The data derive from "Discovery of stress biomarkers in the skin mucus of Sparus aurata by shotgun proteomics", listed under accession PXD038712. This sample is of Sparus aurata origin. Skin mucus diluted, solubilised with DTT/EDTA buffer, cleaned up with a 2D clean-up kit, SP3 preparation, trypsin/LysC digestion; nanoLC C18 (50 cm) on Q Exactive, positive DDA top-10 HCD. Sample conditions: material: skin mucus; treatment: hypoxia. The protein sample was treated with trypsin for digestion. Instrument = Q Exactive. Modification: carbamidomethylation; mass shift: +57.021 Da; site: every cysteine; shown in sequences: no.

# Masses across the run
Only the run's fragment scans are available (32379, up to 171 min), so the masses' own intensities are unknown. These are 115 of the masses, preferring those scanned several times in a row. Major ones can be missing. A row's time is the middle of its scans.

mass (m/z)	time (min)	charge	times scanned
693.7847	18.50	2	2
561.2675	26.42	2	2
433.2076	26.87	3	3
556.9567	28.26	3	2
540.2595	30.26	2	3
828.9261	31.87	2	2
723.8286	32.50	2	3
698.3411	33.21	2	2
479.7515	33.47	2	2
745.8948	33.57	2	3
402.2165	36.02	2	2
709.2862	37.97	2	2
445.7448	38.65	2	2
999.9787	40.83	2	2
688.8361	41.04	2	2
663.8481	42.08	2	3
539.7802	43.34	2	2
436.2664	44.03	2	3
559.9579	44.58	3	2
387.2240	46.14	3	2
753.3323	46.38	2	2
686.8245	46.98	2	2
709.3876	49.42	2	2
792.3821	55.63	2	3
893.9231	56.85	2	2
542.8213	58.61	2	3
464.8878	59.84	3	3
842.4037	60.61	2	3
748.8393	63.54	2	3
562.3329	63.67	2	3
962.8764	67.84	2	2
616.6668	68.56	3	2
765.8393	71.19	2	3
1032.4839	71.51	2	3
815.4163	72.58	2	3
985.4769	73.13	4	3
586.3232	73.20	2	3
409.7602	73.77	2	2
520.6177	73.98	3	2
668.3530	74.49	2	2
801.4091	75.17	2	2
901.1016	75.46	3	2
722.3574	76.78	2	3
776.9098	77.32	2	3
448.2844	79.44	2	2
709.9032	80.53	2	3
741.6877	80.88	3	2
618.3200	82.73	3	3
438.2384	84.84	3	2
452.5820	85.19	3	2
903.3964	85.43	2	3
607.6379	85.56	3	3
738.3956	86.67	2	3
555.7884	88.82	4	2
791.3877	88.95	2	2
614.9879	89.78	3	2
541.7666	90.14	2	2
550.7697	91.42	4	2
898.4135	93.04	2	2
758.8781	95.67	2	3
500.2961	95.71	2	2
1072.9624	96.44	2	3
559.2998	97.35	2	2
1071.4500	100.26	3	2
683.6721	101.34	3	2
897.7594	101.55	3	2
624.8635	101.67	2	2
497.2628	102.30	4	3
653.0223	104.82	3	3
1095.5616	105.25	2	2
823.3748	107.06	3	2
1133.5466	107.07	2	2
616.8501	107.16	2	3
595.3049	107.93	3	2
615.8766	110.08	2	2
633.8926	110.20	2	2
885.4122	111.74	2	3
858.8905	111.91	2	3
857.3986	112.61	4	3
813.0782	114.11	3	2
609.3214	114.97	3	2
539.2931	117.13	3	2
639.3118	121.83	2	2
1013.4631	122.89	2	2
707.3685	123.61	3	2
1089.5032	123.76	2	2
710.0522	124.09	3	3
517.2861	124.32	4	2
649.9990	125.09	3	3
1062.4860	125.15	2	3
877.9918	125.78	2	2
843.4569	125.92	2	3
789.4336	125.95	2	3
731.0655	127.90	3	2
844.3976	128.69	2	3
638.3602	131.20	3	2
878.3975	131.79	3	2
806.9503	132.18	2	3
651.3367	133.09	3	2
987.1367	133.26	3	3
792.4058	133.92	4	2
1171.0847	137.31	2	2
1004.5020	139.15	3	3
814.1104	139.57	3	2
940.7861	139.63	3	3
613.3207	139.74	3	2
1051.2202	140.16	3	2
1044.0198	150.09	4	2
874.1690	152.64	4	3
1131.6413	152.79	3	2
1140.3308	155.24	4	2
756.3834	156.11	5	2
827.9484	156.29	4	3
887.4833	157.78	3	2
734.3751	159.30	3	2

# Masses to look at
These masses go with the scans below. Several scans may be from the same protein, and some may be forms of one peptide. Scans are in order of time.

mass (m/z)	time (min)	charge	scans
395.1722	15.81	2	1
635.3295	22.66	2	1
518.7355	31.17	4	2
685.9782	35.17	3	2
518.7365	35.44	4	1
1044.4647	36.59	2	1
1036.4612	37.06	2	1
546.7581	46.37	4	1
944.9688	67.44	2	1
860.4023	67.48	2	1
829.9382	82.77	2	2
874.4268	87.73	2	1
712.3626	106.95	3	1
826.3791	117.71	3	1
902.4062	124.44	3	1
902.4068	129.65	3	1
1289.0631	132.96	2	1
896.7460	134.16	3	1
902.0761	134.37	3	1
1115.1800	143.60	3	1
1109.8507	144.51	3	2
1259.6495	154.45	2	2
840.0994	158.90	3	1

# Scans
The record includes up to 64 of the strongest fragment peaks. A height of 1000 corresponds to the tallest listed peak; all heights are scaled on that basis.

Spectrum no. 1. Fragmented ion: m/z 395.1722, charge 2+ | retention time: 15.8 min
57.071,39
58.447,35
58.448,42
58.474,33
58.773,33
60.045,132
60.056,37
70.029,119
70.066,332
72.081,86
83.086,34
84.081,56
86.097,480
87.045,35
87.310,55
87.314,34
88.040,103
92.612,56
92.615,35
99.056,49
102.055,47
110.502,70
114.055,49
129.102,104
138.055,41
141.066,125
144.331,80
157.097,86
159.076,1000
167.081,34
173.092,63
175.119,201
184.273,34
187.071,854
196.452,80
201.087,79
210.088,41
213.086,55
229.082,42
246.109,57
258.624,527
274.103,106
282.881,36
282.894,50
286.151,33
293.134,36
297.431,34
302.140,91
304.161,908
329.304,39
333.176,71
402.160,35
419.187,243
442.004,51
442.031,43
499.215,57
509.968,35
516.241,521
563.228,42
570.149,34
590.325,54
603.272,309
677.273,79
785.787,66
Annotated peaks:
175.119,y1
304.161,y2
419.187,y3
516.241,y4
258.624,y4^2
603.272,y5
302.140,y5^2
187.071,b2
274.103,b3
286.151,y2-H2O
402.160,y3-NH3
499.215,y4-NH3
293.134,y5-H2O^2
88.040,a1
159.076,a2
246.109,a3
213.086,internal-PD
60.045,imm. S
70.066,imm. P
102.055,imm. E
Call: DASPDER
Certainty: very strong

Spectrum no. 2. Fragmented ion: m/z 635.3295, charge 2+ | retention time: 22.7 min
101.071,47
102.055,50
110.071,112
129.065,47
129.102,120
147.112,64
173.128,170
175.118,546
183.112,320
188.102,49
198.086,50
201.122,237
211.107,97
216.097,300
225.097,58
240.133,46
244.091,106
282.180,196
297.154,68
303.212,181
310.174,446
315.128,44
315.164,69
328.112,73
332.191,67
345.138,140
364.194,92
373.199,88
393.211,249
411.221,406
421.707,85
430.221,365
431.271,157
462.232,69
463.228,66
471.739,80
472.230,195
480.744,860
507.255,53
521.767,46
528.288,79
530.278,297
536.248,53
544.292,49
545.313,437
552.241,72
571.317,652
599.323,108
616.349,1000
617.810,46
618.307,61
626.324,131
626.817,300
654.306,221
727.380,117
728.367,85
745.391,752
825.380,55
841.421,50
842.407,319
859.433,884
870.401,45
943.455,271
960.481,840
Annotated peaks:
175.118,y1
303.212,y2
431.271,y3
545.313,y4
616.349,y5
745.391,y6
373.199,y6^2
859.433,y7
430.221,y7^2
960.481,y8
480.744,y8^2
530.278,y9^2
211.107,b2
310.174,b3
411.221,b4
654.306,b6
528.288,y4-NH3
599.323,y5-NH3
727.380,y6-H2O
728.367,y6-NH3
364.194,y6-H2O^2
841.421,y7-H2O
842.407,y7-NH3
421.707,y7-NH3^2
943.455,y8-NH3
471.739,y8-H2O^2
472.230,y8-NH3^2
521.767,y9-NH3^2
393.211,b4-H2O
507.255,b5-H2O
183.112,a2
282.180,a3
626.324,precursor-H2O^2
626.817,precursor-NH3^2
173.128,internal-VT-CO
188.102,internal-TN-CO
198.086,internal-TN-H2O
201.122,internal-VT
216.097,internal-TN
244.091,internal-NE
297.154,internal-VTN-H2O
315.128,internal-NEA
315.164,internal-VTN
345.138,internal-TNE
101.071,imm. Q
102.055,imm. E
Call: (pyro)-QVVTNEANQKR
Certainty: very strong

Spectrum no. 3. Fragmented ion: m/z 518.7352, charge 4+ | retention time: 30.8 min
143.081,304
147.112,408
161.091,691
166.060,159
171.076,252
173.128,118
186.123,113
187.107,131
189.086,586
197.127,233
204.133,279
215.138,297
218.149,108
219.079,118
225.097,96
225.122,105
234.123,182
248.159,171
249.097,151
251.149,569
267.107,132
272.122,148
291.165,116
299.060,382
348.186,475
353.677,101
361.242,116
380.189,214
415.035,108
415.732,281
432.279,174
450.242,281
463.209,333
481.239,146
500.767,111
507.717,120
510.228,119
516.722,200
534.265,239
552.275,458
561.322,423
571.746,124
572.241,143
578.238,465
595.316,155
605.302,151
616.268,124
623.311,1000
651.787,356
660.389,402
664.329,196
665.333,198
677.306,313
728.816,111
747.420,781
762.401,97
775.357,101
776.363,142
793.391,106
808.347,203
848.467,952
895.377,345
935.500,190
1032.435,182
Annotated peaks:
147.112,y1
204.133,y2
291.165,y3
348.186,y4
463.209,y5
578.238,y6
677.306,y7
808.347,y8
895.377,y9
1032.435,y10
516.722,y10^2
616.268,y12^2
651.787,y13^2
251.149,b2
380.189,b3
481.239,b4
552.275,b5
623.311,b6
186.123,y2-H2O
187.107,y2-NH3
507.717,y10-H2O^2
571.746,y11-H2O^2
572.241,y11-NH3^2
534.265,b5-H2O
605.302,b6-H2O
595.316,a6
143.081,internal-AA
219.079,internal-AM(ox)
225.097,internal-HS
249.097,internal-HE-H2O
267.107,internal-HE
Call: LHETAAM(ox)AAQHSMVDDGSGK
Certainty: very strong

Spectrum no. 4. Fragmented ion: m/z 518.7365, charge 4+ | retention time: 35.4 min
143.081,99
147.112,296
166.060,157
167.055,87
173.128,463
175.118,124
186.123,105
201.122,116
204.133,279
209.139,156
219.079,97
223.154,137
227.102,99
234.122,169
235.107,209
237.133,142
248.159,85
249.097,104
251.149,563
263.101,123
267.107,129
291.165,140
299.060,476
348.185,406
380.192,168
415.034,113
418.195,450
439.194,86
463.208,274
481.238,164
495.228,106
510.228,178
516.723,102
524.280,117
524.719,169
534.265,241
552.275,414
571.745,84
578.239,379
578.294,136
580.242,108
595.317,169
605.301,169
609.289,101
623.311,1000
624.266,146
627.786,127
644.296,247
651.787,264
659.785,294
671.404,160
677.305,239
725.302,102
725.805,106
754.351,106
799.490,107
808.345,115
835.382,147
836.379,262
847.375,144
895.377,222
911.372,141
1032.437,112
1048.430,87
The same precursor as scan 3, but 5 min later. A modification may sit on another residue here, which would move the fragments between the two sites. The peaks in common include scan 3's b6, y1, y2, y3, y4, y5, y6 and y7.
Annotated peaks:
147.112,y1
204.133,y2
291.165,y3
348.185,y4
463.208,y5
578.239,y6
677.305,y7
911.372,y9
1048.430,y10
524.719,y10^2
624.266,y12^2
659.785,y13^2
725.302,y14^2
251.149,b2
380.192,b3
481.238,b4
552.275,b5
623.311,b6
754.351,b7
186.123,y2-H2O
847.375,y9-CH4SO
627.786,y13-CH4SO^2
534.265,b5-H2O
605.301,b6-H2O
223.154,a2
524.280,a5
595.317,a6
143.081,internal-AA
249.097,internal-HE-H2O
267.107,internal-HE
439.194,internal-HETA
725.805,y14^2 13C
Call: LHETAAMAAQHSM(ox)VDDGSGK
Certainty: strong

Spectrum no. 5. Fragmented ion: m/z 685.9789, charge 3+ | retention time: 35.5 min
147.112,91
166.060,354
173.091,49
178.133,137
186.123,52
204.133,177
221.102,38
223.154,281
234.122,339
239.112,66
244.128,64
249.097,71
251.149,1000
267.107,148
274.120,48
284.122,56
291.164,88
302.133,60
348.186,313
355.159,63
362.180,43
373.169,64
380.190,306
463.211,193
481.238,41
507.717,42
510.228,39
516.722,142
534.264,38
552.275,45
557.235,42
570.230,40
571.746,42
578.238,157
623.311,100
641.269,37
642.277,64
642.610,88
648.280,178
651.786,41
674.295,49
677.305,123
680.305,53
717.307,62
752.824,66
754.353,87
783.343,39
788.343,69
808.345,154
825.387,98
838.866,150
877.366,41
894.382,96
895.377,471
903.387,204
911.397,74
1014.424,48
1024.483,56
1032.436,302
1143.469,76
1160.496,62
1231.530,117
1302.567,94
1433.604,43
Relative to scan 3, this peptide measures about 16.00 Da lighter. Recurring here: that scan's y5, y6, y7, y8, y9, y10, y10^2 and y13^2.
Annotated peaks:
147.112,y1
204.133,y2
291.164,y3
348.186,y4
463.211,y5
578.238,y6
677.305,y7
808.345,y8
895.377,y9
1032.436,y10
516.722,y10^2
1160.496,y11
1231.530,y12
1302.567,y13
651.786,y13^2
1433.604,y14
717.307,y14^2
752.824,y15^2
788.343,y16^2
838.866,y17^2
903.387,y18^2
648.280,y19^3
251.149,b2
380.190,b3
481.238,b4
552.275,b5
623.311,b6
754.353,b7
825.387,b8
1024.483,b10
186.123,y2-H2O
877.366,y9-H2O
1014.424,y10-H2O
507.717,y10-H2O^2
1143.469,y11-NH3
571.746,y11-H2O^2
894.382,y18-H2O^2
362.180,b3-H2O
534.264,b5-H2O
223.154,a2
680.305,precursor-NH3^3
173.091,internal-TA
239.112,internal-HE-CO
244.128,internal-TAA
249.097,internal-HE-H2O
267.107,internal-HE
274.120,internal-AAM
284.122,internal-ETA-H2O
302.133,internal-ETA
373.169,internal-ETAA
Call: LHETAAMAAQHSMVDDGSGK
Certainty: very strong

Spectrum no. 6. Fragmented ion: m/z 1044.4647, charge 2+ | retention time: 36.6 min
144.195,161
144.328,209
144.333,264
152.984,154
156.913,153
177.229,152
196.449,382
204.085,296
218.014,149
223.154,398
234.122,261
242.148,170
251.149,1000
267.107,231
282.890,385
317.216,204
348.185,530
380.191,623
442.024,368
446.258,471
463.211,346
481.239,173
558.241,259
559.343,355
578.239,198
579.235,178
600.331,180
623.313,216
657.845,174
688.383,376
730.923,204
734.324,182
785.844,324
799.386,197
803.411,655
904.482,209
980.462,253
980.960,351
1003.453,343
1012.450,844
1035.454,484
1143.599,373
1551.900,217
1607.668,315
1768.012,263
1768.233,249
Against scan 4, this peptide measures about 16.00 Da heavier. Shared peaks include scan 4's b2, b3, b4, b6, y4, y5 and y6.
Annotated peaks:
348.185,y4
463.211,y5
578.239,y6
1607.668,y16
251.149,b2
380.191,b3
481.239,b4
623.313,b6
223.154,a2
1012.450,precursor-CH4SO^2
1035.454,precursor-H2O^2
Call: LHETAAM(ox)AAQHSM(ox)VDDGSGK
Certainty: strong

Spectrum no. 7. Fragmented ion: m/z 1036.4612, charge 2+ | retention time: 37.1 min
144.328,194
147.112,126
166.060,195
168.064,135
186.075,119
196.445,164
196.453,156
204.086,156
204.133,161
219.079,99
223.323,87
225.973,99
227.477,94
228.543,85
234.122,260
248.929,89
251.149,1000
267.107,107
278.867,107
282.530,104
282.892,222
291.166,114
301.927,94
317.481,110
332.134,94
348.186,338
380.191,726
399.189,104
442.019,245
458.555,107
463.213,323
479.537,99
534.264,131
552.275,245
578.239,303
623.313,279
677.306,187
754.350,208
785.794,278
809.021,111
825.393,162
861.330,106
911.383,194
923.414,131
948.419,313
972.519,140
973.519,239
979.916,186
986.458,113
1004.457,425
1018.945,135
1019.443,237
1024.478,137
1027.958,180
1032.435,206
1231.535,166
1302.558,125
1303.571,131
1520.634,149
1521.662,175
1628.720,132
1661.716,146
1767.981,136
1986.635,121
Same neutral mass as scan 3, at another charge, but 6 min later. Shared peaks include that scan's y1, y2, y3, y4, y5, y6, y7 and y10.
Annotated peaks:
147.112,y1
204.133,y2
291.166,y3
348.186,y4
463.213,y5
578.239,y6
677.306,y7
1032.435,y10
1231.535,y12
1302.558,y13
1520.634,y15
911.383,y18^2
979.916,y19^2
251.149,b2
380.191,b3
552.275,b5
623.313,b6
1628.720,y17-CH4SO
534.264,b5-H2O
1004.457,precursor-CH4SO^2
219.079,internal-AM(ox)
267.107,internal-HE
1303.571,y13 13C
Call: LHETAAM(ox)AAQHSMVDDGSGK
Certainty: moderate
Other possibilities: LHETAAMAAQHSM(ox)VDDGSGK, very weak

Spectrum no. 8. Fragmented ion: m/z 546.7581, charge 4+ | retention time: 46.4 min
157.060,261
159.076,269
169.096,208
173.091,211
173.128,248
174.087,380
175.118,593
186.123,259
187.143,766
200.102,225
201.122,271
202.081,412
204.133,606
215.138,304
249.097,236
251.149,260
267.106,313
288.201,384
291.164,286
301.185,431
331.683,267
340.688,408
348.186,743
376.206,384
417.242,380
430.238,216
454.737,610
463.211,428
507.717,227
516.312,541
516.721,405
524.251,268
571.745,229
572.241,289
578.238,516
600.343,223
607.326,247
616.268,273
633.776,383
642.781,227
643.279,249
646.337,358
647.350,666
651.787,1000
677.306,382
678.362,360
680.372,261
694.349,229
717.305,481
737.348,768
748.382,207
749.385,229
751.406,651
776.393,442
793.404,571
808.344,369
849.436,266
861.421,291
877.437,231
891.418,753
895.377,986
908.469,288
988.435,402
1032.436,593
Compared with scan 5, this peptide measures about 128.09 Da heavier. Recurring here: scan 5's y6, y7, y8, y9, y10, y10^2, y13^2 and y14^2. Shifted by that mass: that scan's b5 to 680.372 (b6 here), b6 to 751.406 (b7 here).
Annotated peaks:
204.133,y2
291.164,y3
348.186,y4
463.211,y5
578.238,y6
677.306,y7
808.344,y8
895.377,y9
1032.436,y10
516.721,y10^2
616.268,y12^2
651.787,y13^2
717.305,y14^2
680.372,b6
340.688,b6^2
751.406,b7
376.206,b7^2
186.123,y2-H2O
507.717,y10-H2O^2
571.745,y11-H2O^2
572.241,y11-NH3^2
642.781,y13-H2O^2
643.279,y13-NH3^2
331.683,b6-H2O^2
173.091,internal-TA
200.102,internal-AQ
202.081,internal-GSG
249.097,internal-HE-H2O
251.149,internal-LH
267.106,internal-HE
Call: KLHETAAMAAQHSMVDDGSGK
Certainty: very strong

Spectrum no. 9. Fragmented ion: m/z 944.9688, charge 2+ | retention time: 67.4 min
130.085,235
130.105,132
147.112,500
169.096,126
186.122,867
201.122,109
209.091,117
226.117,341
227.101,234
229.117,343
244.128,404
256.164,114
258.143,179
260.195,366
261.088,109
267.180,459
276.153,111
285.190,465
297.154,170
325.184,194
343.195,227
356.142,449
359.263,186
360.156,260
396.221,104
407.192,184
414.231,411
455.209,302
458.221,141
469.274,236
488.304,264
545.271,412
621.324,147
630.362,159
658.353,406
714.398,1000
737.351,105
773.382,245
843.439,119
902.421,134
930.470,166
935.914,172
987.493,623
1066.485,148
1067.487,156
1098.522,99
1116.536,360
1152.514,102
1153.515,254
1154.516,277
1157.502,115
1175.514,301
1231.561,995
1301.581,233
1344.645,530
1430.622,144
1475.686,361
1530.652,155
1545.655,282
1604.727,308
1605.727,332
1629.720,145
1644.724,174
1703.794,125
Annotated peaks:
147.112,y1
260.195,y2
359.263,y3
488.304,y4
714.398,y6
843.439,y7
930.470,y8
987.493,y9
1116.536,y10
1231.561,y11
1344.645,y12
1475.686,y13
1604.727,y14
1703.794,y15
186.122,b2
285.190,b3
414.231,b4
545.271,b5
658.353,b6
773.382,b7
902.421,b8
1175.514,b11
1530.652,b14
1629.720,b15
130.085,y1-NH3
1098.522,y10-H2O
169.096,b2-NH3
267.180,b3-H2O
396.221,b4-H2O
1157.502,b11-H2O
630.362,a6
201.122,internal-VE-CO
209.091,internal-EP-H2O
227.101,internal-EP
229.117,internal-VE
261.088,internal-EM
356.142,internal-EPE
360.156,internal-VEM
455.209,internal-PEEV
1605.727,y14 13C
Call: GKVEMIDEGSEPEEVIK
Certainty: very strong
Probably mixed in: DKVDEFSGSNADTLMEK [z=2] - b2 244.128, y2 276.153, b3 343.195, y3 407.192, b4 458.221, y5 621.324, y11 1152.514

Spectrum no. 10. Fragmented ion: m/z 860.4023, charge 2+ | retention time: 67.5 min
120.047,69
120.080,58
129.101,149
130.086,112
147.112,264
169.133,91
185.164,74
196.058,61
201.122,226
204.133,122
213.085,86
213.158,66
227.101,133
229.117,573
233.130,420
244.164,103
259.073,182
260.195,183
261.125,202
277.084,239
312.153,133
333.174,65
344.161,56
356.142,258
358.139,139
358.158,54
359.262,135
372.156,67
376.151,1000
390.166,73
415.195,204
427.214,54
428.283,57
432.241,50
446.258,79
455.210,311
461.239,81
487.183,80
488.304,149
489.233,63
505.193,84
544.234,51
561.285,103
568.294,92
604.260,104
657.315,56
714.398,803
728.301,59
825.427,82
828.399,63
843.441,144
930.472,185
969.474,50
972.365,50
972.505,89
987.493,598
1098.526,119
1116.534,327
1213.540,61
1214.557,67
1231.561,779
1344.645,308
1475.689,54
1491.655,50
Compared with scan 9, the neutral mass is about 169.13 Da lighter. The peaks in common include that scan's y4, y6, y7, y8, y9, y10, y11 and y12. Moved by the same mass: scan 9's b6 to 489.233 (b4 here), b7 to 604.260 (b5 here).
Annotated peaks:
147.112,y1
260.195,y2
359.262,y3
488.304,y4
714.398,y6
843.441,y7
930.472,y8
987.493,y9
1116.534,y10
1231.561,y11
1344.645,y12
229.117,b2
376.151,b3
489.233,b4
604.260,b5
129.101,y1-H2O
130.086,y1-NH3
825.427,y7-H2O
969.474,y9-H2O
1098.526,y10-H2O
1213.540,y11-H2O
312.153,b3-CH4SO
358.139,b3-H2O
201.122,a2
461.239,a4
828.399,precursor-CH4SO^2
185.164,internal-VI-CO
213.158,internal-VI
227.101,internal-EP
233.130,internal-M(ox)I-CO
259.073,internal-EM(ox)-H2O
261.125,internal-M(ox)I
277.084,internal-EM(ox)
356.142,internal-EPE
358.158,internal-IDE
372.156,internal-EM(ox)I-H2O
390.166,internal-EM(ox)I
455.210,internal-PEEV
505.193,internal-EM(ox)ID
568.294,internal-PEEVI
Call: VEM(ox)IDEGSEPEEVIK
Certainty: very strong

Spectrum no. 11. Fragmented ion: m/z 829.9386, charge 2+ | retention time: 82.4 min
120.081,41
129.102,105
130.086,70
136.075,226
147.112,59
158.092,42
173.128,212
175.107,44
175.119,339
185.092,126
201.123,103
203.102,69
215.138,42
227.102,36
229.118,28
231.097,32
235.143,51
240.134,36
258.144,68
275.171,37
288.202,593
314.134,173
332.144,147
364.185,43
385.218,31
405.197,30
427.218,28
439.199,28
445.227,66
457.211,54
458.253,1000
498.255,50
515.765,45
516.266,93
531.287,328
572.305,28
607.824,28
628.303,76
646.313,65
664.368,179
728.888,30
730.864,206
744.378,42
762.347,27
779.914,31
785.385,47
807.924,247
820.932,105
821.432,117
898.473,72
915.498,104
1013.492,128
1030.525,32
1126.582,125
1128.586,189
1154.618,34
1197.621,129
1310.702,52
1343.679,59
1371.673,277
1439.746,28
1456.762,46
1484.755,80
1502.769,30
Annotated peaks:
175.119,y1
288.202,y2
531.287,y4
646.313,y5
915.498,y7
458.253,y7^2
1030.525,y8
515.765,y8^2
572.305,y9^2
607.824,y10^2
664.368,y11^2
1456.762,y12
728.888,y12^2
203.102,b2
332.144,b3
445.227,b4
516.266,b5
744.378,b7
1128.586,b10
1371.673,b12
1484.755,b13
158.092,y1-NH3
628.303,y5-H2O
785.385,y6-NH3
898.473,y7-NH3
1013.492,y8-NH3
1126.582,y9-NH3
1197.621,y10-NH3
1310.702,y11-NH3
1439.746,y12-NH3
185.092,b2-H2O
314.134,b3-H2O
427.218,b4-H2O
498.255,b5-H2O
175.107,a2
1343.679,a12
820.932,precursor-H2O^2
201.123,internal-ID-CO
229.118,internal-ID
231.097,internal-TE
385.218,internal-DIR
821.432,precursor-H2O^2 13C
Call: TTELAIDIRDNELR
Certainty: very strong

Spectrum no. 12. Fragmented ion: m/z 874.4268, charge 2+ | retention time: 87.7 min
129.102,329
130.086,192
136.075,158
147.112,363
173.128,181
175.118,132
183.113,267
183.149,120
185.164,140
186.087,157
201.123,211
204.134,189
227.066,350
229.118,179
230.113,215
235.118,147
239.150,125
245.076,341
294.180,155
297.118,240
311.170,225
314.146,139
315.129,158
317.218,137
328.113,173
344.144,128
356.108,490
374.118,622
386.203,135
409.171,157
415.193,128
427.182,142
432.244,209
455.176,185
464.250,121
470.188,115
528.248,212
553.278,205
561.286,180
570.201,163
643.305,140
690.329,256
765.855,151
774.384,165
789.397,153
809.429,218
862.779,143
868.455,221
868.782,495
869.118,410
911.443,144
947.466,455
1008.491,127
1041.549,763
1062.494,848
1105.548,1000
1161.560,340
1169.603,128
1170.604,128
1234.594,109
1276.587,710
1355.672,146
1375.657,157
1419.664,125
Annotated peaks:
147.112,y1
294.180,y2
528.248,y4
774.384,y6
911.443,y7
1008.491,y8
1105.548,y9
553.278,y9^2
1234.594,y10
1419.664,y12
201.123,b2
386.203,b4
643.305,b6
129.102,y1-H2O
130.086,y1-NH3
464.250,y4-CH4SO
1041.549,y9-CH4SO
1355.672,y12-CH4SO
765.855,y13-NH3^2
183.113,b2-H2O
311.170,b3-H2O
173.128,a2
297.118,internal-GQE-H2O
314.146,internal-QGQ
315.129,internal-GQE
415.193,internal-TQGQ
Call: VTQGQEPPHFVSM(ox)FK
Certainty: very strong

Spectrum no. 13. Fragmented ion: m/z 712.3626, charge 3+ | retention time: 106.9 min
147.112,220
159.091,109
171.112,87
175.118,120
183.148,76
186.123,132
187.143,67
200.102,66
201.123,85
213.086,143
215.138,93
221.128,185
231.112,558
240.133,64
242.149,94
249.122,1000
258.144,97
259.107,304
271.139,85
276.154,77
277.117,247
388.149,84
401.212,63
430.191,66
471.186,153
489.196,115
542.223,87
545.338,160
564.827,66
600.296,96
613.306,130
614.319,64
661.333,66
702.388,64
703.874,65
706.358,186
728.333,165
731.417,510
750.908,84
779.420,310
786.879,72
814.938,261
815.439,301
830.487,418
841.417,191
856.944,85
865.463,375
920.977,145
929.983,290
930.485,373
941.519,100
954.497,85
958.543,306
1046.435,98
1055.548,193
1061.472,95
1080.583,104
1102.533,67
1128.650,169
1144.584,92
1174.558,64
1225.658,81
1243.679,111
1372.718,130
Annotated peaks:
147.112,y1
276.154,y2
545.338,y4
731.417,y5
830.487,y6
958.543,y7
1128.650,y9
564.827,y9^2
1243.679,y10
1372.718,y11
750.908,y12^2
779.420,y13^2
814.938,y14^2
865.463,y15^2
929.983,y16^2
277.117,b2
258.144,y2-H2O
941.519,y7-NH3
1225.658,y10-H2O
856.944,y15-NH3^2
920.977,y16-H2O^2
259.107,b2-H2O
388.149,b3-H2O
489.196,b4-H2O
1046.435,b10-H2O
249.122,a2
706.358,precursor-H2O^3
171.112,internal-GL
186.123,internal-GK
242.149,internal-LQ
430.191,internal-GKED
159.091,imm. W
815.439,y14^2 13C
930.485,y16^2 13C
Call: EFETAGKEDGLQVWRIEK
Certainty: very strong

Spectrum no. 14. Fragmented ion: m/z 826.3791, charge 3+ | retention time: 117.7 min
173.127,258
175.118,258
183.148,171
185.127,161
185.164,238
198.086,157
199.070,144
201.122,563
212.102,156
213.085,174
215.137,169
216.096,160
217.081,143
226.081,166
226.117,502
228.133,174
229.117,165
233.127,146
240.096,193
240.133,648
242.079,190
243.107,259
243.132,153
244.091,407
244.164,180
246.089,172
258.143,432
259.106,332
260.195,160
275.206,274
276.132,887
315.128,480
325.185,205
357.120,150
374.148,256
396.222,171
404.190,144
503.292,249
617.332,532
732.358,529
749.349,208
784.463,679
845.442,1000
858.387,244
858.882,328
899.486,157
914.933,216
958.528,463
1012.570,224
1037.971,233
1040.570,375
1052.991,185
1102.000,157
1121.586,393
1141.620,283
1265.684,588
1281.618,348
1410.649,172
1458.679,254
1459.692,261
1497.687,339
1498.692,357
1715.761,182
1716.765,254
Annotated peaks:
275.206,y2
503.292,y5
617.332,y6
732.358,y7
845.442,y8
958.528,y9
1121.586,y10
1281.618,y11
1410.649,y12
1497.687,y13
749.349,y13^2
1715.761,y15
858.387,y15^2
914.933,y16^2
276.132,b2
404.190,b3
259.106,b2-NH3
374.148,internal-QNM
858.882,y15^2 13C
1498.692,y13 13C
1716.765,y15 13C
Call: FQQNMLSMSECYILDNGGNKK
Certainty: very strong

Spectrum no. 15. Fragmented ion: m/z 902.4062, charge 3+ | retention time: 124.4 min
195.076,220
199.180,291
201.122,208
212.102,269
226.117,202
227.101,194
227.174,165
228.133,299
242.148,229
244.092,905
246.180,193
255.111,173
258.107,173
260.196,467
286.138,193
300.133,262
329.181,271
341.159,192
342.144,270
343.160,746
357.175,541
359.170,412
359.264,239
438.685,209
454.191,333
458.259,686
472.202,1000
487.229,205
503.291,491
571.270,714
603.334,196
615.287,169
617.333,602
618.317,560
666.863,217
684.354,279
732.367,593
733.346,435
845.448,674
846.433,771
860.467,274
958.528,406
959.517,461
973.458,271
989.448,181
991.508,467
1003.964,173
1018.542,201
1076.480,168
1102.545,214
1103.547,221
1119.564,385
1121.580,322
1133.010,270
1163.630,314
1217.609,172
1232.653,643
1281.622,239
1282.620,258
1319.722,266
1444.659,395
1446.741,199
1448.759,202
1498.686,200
Annotated peaks:
503.291,y5
618.317,y6
733.346,y7
846.433,y8
959.517,y9
1282.620,y11
1498.686,y13
212.102,b2
359.170,b3
487.229,b4
615.287,b5
989.448,b8
1076.480,b9
195.076,b2-NH3
341.159,b3-H2O
342.144,b3-NH3
Call: NPFQQNM(ox)LSMSECYILDN(deam)GGNKK
Certainty: moderate
Other possibilities: NPFQQNMLSM(ox)SECYILDN(deam)GGNKK, very weak

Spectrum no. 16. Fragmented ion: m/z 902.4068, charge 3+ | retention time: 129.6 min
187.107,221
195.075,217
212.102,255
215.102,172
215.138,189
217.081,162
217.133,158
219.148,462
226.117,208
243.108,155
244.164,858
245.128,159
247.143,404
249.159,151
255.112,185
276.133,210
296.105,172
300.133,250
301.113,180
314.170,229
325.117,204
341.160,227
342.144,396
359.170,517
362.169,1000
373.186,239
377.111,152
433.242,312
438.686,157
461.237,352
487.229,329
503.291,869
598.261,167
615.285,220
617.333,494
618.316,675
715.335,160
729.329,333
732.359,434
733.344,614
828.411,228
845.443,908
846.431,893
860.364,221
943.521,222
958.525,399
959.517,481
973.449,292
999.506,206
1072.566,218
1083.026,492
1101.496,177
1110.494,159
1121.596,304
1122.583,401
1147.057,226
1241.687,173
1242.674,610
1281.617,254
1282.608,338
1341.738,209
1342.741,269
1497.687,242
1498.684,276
Annotated peaks:
503.291,y5
618.316,y6
733.344,y7
846.431,y8
959.517,y9
1122.583,y10
1282.608,y11
1498.684,y13
212.102,b2
359.170,b3
487.229,b4
615.285,b5
729.329,b6
860.364,b7
973.449,b8
715.335,y7-H2O
828.411,y8-H2O
195.075,b2-NH3
341.160,b3-H2O
342.144,b3-NH3
598.261,b5-NH3
373.186,internal-PFQ
377.111,internal-SEC
Call: NPFQQNMLSM(ox)SECYILDN(deam)GGNKK
Certainty: weak
Other possibilities: NPFQQNMLSM(ox)SECYILDNGGNKK selected as M+1, very weak

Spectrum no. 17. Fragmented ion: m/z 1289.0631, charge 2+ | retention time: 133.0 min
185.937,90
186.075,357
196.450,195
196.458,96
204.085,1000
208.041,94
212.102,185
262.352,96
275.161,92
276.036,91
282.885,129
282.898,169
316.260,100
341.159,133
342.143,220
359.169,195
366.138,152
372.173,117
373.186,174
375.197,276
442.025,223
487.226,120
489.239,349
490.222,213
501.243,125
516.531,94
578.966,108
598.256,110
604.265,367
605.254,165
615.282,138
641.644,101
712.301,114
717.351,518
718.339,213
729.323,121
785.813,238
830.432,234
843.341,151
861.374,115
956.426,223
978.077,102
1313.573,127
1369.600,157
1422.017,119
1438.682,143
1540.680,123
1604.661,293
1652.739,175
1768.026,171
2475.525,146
Annotated peaks:
375.197,y4
489.239,y5
604.265,y6
717.351,y7
830.432,y8
1369.600,y12
212.102,b2
359.169,b3
487.226,b4
615.282,b5
729.323,b6
1652.739,y15-CH4SO
341.159,b3-H2O
342.143,b3-NH3
598.256,b5-NH3
712.301,b6-NH3
843.341,b7-NH3
956.426,b8-NH3
373.186,internal-PFQ
501.243,internal-PFQQ
Call: NPFQQNMLSM(ox)SECYILDNGGNK selected as M+1
Certainty: very strong

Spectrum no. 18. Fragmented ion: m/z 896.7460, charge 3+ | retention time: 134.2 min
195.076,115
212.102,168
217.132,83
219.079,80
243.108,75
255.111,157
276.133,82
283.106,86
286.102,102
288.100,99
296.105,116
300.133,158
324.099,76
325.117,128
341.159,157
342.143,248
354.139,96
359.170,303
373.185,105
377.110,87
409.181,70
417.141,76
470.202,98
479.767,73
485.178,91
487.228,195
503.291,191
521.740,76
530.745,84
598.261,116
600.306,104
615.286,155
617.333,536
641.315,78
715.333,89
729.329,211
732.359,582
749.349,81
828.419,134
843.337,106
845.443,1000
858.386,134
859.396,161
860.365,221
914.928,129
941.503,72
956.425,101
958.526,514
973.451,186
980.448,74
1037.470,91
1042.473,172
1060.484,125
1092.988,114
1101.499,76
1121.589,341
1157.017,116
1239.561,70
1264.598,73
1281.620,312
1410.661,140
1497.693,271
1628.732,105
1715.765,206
Against scan 14, the neutral mass is about 211.10 Da heavier. The peaks in common include that scan's y10, y11, y12, y13, y13^2, y15, y15^2 and y16^2. Shifted by that mass: scan 14's b2 to 487.228 (b4 here), b3 to 615.286 (b5 here).
Annotated peaks:
503.291,y5
617.333,y6
732.359,y7
845.443,y8
958.526,y9
479.767,y9^2
1121.589,y10
1281.620,y11
641.315,y11^2
1410.661,y12
1497.693,y13
749.349,y13^2
1628.732,y14
1715.765,y15
858.386,y15^2
914.928,y16^2
980.448,y17^2
1037.470,y18^2
1101.499,y19^2
212.102,b2
359.170,b3
487.228,b4
615.286,b5
729.329,b6
860.365,b7
973.451,b8
1060.484,b9
600.306,y6-NH3
715.333,y7-NH3
828.419,y8-NH3
941.503,y9-NH3
1264.598,y11-NH3
1092.988,y19-NH3^2
1157.017,y20-NH3^2
195.076,b2-NH3
341.159,b3-H2O
342.143,b3-NH3
470.202,b4-NH3
598.261,b5-NH3
843.337,b7-NH3
956.425,b8-NH3
1042.473,b9-H2O
219.079,internal-SM
243.108,internal-QN
276.133,internal-FQ
296.105,internal-CY-CO
324.099,internal-CY
373.185,internal-PFQ
377.110,internal-SEC
Call: NPFQQNMLSMSECYILDNGGNKK
Certainty: very strong

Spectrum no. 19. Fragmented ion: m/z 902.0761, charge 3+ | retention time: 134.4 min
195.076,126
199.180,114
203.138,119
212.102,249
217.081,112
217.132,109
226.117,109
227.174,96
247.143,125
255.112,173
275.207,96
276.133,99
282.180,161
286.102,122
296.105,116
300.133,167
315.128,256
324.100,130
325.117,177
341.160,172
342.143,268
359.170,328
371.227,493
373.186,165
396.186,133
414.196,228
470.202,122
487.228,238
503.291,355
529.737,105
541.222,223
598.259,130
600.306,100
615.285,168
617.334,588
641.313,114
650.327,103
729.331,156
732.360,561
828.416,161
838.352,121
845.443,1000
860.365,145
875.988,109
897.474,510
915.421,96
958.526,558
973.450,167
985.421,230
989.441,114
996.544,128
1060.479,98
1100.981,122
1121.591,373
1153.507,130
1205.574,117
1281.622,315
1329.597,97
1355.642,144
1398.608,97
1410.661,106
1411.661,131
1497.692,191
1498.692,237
Against scan 18, this peptide measures about 15.99 Da heavier. Shared peaks include that scan's y7, y8, y9, y10, y11, y11^2, y12 and y13.
Annotated peaks:
275.207,y2
503.291,y5
617.334,y6
732.360,y7
845.443,y8
958.526,y9
1121.591,y10
1281.622,y11
641.313,y11^2
1410.661,y12
1497.692,y13
212.102,b2
359.170,b3
487.228,b4
615.285,b5
729.331,b6
860.365,b7
973.450,b8
1060.479,b9
600.306,y6-NH3
828.416,y8-NH3
1100.981,y19-NH3^2
195.076,b2-NH3
341.160,b3-H2O
342.143,b3-NH3
470.202,b4-NH3
598.259,b5-NH3
199.180,internal-IL-CO
217.081,internal-SE
227.174,internal-IL
276.133,internal-FQ
296.105,internal-CY-CO
324.100,internal-CY
373.186,internal-PFQ
1411.661,y12 13C
1498.692,y13 13C
Call: NPFQQNMLSM(ox)SECYILDNGGNKK
Certainty: strong

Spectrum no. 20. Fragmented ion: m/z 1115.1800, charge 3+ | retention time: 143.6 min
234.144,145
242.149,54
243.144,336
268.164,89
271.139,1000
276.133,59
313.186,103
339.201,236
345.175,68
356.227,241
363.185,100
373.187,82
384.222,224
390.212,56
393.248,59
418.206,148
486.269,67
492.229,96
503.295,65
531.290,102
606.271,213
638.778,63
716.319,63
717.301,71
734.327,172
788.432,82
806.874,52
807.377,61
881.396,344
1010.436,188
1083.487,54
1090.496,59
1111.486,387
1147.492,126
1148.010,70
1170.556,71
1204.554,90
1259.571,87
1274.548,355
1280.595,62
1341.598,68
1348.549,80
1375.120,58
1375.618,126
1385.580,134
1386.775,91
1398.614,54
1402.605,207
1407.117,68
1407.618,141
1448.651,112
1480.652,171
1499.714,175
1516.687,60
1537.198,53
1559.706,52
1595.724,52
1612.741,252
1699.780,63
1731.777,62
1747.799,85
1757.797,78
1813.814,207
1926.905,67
Annotated peaks:
234.144,y2
363.185,y3
492.229,y4
606.271,y5
734.327,y6
881.396,y7
1010.436,y8
1111.486,y9
1274.548,y10
1402.605,y11
1612.741,y13
806.874,y13^2
1699.780,y14
1813.814,y16
1926.905,y17
1341.598,y23^2
1407.117,y24^2
1480.652,y25^2
1537.198,y26^2
271.139,b4
384.222,b5
531.290,b6
1731.777,b17
345.175,y3-H2O
716.319,y6-H2O
717.301,y6-NH3
1385.580,y11-NH3
1595.724,y13-NH3
1259.571,y22-NH3^2
1375.120,y24-CH4SO^2
1398.614,y24-NH3^2
1448.651,y25-CH4SO^2
243.144,a4
356.227,a5
503.295,a6
242.149,internal-QL
276.133,internal-FQ
339.201,internal-PIQ
807.377,y13^2 13C
1375.618,y24-CH4SO^2 13C
1407.618,y24^2 13C
Call: GAAAIFMM(ox)QLDDHLGGSPIQYTEFQNEESK
Certainty: strong

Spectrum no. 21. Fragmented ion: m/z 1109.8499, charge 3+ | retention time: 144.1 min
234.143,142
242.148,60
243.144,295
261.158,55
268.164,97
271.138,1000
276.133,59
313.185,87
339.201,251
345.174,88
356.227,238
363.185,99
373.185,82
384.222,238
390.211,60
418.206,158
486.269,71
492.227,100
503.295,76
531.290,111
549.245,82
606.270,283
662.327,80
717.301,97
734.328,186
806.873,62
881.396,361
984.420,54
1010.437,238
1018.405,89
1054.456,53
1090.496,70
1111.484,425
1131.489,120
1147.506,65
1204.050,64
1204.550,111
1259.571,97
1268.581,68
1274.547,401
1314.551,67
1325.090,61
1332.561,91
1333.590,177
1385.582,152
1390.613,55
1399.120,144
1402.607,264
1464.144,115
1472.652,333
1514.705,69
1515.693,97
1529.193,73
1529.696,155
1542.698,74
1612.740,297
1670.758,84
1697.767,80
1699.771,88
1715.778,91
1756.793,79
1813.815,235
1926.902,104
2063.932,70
Against scan 20, this peptide measures about 15.99 Da lighter. The peaks in common include scan 20's y9, y10, y11, y13, y13^2, y14, y16 and y17. Shifted by that mass, divided by the ion's charge: scan 20's b17 to 1715.778, y23^2 to 1333.590, y24^2 to 1399.120, y25^2 to 1472.652, y26^2 to 1529.193.
Annotated peaks:
234.143,y2
363.185,y3
492.227,y4
606.270,y5
734.328,y6
881.396,y7
1010.437,y8
1111.484,y9
1274.547,y10
1402.607,y11
1515.693,y12
1612.740,y13
806.873,y13^2
1699.771,y14
1756.793,y15
1813.815,y16
1926.902,y17
1147.506,y20^2
1204.050,y21^2
1333.590,y23^2
1399.120,y24^2
1472.652,y25^2
1529.193,y26^2
271.138,b4
384.222,b5
531.290,b6
662.327,b7
1514.705,b14
1715.778,b17
345.174,y3-H2O
717.301,y6-NH3
1385.582,y11-NH3
1259.571,y22-NH3^2
1325.090,y23-NH3^2
1390.613,y24-NH3^2
1464.144,y25-NH3^2
1697.767,b17-H2O
243.144,a4
356.227,a5
503.295,a6
242.148,internal-QL
261.158,internal-IF
276.133,internal-FQ
339.201,internal-PIQ
373.185,internal-MQL
1204.550,y21^2 13C
1529.696,y26^2 13C
Call: GAAAIFMMQLDDHLGGSPIQYTEFQNEESK
Certainty: very strong

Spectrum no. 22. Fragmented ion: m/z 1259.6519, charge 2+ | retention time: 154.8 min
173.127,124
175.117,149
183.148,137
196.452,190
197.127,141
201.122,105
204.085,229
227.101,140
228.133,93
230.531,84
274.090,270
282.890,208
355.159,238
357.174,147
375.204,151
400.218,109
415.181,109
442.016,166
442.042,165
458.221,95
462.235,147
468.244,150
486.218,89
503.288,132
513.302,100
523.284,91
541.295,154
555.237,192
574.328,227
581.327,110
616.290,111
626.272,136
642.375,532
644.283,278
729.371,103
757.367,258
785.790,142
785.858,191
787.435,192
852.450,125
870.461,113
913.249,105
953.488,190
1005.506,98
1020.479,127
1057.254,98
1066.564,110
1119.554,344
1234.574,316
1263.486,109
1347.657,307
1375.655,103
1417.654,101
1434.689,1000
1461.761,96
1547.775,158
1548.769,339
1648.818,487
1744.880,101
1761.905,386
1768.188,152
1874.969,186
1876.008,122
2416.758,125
Annotated peaks:
175.117,y1
503.288,y4
574.328,y5
787.435,y8
1005.506,y10
1119.554,y11
1234.574,y12
1347.657,y13
1434.689,y14
1547.775,y15
1648.818,y16
1761.905,y17
1874.969,y18
415.181,b4
486.218,b5
644.283,b7
757.367,b8
1417.654,y14-NH3
1744.880,y17-NH3
555.237,b6-H2O
626.272,b7-H2O
953.488,b10-H2O
1066.564,b11-H2O
458.221,a5
616.290,a7
729.371,a8
173.127,internal-IS-CO
201.122,internal-IS
228.133,internal-QV
400.218,internal-VATQ
Call: DELGASAILTISLDNSMGGVATQVR
Certainty: strong

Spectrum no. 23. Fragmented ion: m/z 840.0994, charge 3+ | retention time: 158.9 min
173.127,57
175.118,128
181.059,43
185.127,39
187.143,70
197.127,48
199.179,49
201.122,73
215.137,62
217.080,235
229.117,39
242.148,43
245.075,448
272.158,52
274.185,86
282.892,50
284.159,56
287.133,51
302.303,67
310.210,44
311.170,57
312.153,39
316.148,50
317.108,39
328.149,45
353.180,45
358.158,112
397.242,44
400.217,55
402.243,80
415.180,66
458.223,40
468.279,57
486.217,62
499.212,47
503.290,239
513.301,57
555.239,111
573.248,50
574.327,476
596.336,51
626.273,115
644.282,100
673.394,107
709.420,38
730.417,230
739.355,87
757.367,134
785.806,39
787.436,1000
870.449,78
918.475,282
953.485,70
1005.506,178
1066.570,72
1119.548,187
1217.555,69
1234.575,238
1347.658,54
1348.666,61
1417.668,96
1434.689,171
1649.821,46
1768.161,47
Same neutral mass as scan 22, in a different charge state, but 4 min later. The peaks in common include that scan's y4, y5, y8, y10, y11, y12, y13 and y14.
Annotated peaks:
175.118,y1
274.185,y2
402.243,y3
503.290,y4
574.327,y5
673.394,y6
730.417,y7
787.436,y8
918.475,y9
1005.506,y10
1119.548,y11
1234.575,y12
1347.658,y13
1434.689,y14
245.075,b2
358.158,b3
415.180,b4
486.217,b5
573.248,b6
644.282,b7
757.367,b8
870.449,b9
1217.555,y12-NH3
1417.668,y14-NH3
555.239,b6-H2O
626.273,b7-H2O
739.355,b8-H2O
953.485,b10-H2O
1066.570,b11-H2O
217.080,a2
458.223,a5
173.127,internal-IS-CO
185.127,internal-AI
187.143,internal-LT-CO
197.127,internal-LT-H2O
201.122,internal-IS
215.137,internal-LT
229.117,internal-LD
242.148,internal-LGA
272.158,internal-SAI
287.133,internal-GASA
316.148,internal-SLD
317.108,internal-DNS
400.217,internal-VATQ
1348.666,y13 13C
Call: DELGASAILTISLDNSMGGVATQVR
Certainty: very strong

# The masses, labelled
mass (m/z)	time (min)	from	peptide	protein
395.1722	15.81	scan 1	DASPDER	scinla
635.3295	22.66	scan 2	(pyro)-QVVTNEANQKR	scinla
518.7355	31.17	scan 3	LHETAAM(ox)AAQHSMVDDGSGK	scinla
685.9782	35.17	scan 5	LHETAAMAAQHSMVDDGSGK	scinla
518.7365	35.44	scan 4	LHETAAMAAQHSM(ox)VDDGSGK	scinla
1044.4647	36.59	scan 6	LHETAAM(ox)AAQHSM(ox)VDDGSGK	scinla
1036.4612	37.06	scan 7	LHETAAM(ox)AAQHSMVDDGSGK (site uncertain)	scinla
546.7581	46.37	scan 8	KLHETAAMAAQHSMVDDGSGK	scinla
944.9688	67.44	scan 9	GKVEMIDEGSEPEEVIK	scinla
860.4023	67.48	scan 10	VEM(ox)IDEGSEPEEVIK	scinla
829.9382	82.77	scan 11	TTELAIDIRDNELR	scinla
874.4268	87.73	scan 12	VTQGQEPPHFVSM(ox)FK	scinla
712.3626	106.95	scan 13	EFETAGKEDGLQVWRIEK	scinla
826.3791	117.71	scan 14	FQQNMLSMSECYILDNGGNKK	scinla
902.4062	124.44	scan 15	NPFQQNM(ox)LSMSECYILDN(deam)GGNKK (uncertain)	scinla, if the peptide is right
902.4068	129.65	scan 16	NPFQQNMLSM(ox)SECYILDN(deam)GGNKK (uncertain)	scinla, if the peptide is right
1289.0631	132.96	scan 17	NPFQQNMLSM(ox)SECYILDNGGNK selected as M+1	scinla
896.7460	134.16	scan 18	NPFQQNMLSMSECYILDNGGNKK	scinla
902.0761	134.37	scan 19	NPFQQNMLSM(ox)SECYILDNGGNKK	scinla
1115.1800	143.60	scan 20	GAAAIFMM(ox)QLDDHLGGSPIQYTEFQNEESK	scinla
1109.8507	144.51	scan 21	GAAAIFMMQLDDHLGGSPIQYTEFQNEESK	scinla
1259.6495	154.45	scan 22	DELGASAILTISLDNSMGGVATQVR	scinla
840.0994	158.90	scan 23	DELGASAILTISLDNSMGGVATQVR	scinla

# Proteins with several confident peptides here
- Scans 1, 2, 3, 4, 5, 6, 7, 8, 9, 10, 11, 12, 13, 14, 17, 18, 19, 20, 21, 22 and 23: 14 peptides of Scinderin like a (scinla, A0A671V0U3). These scans cover residues 6-23, 69-98, 121-131, 183-196, 199-215, 248-270, 278-284, 354-374 and 429-468 of its 716 residues. Scans 15 and 16 may belong here too.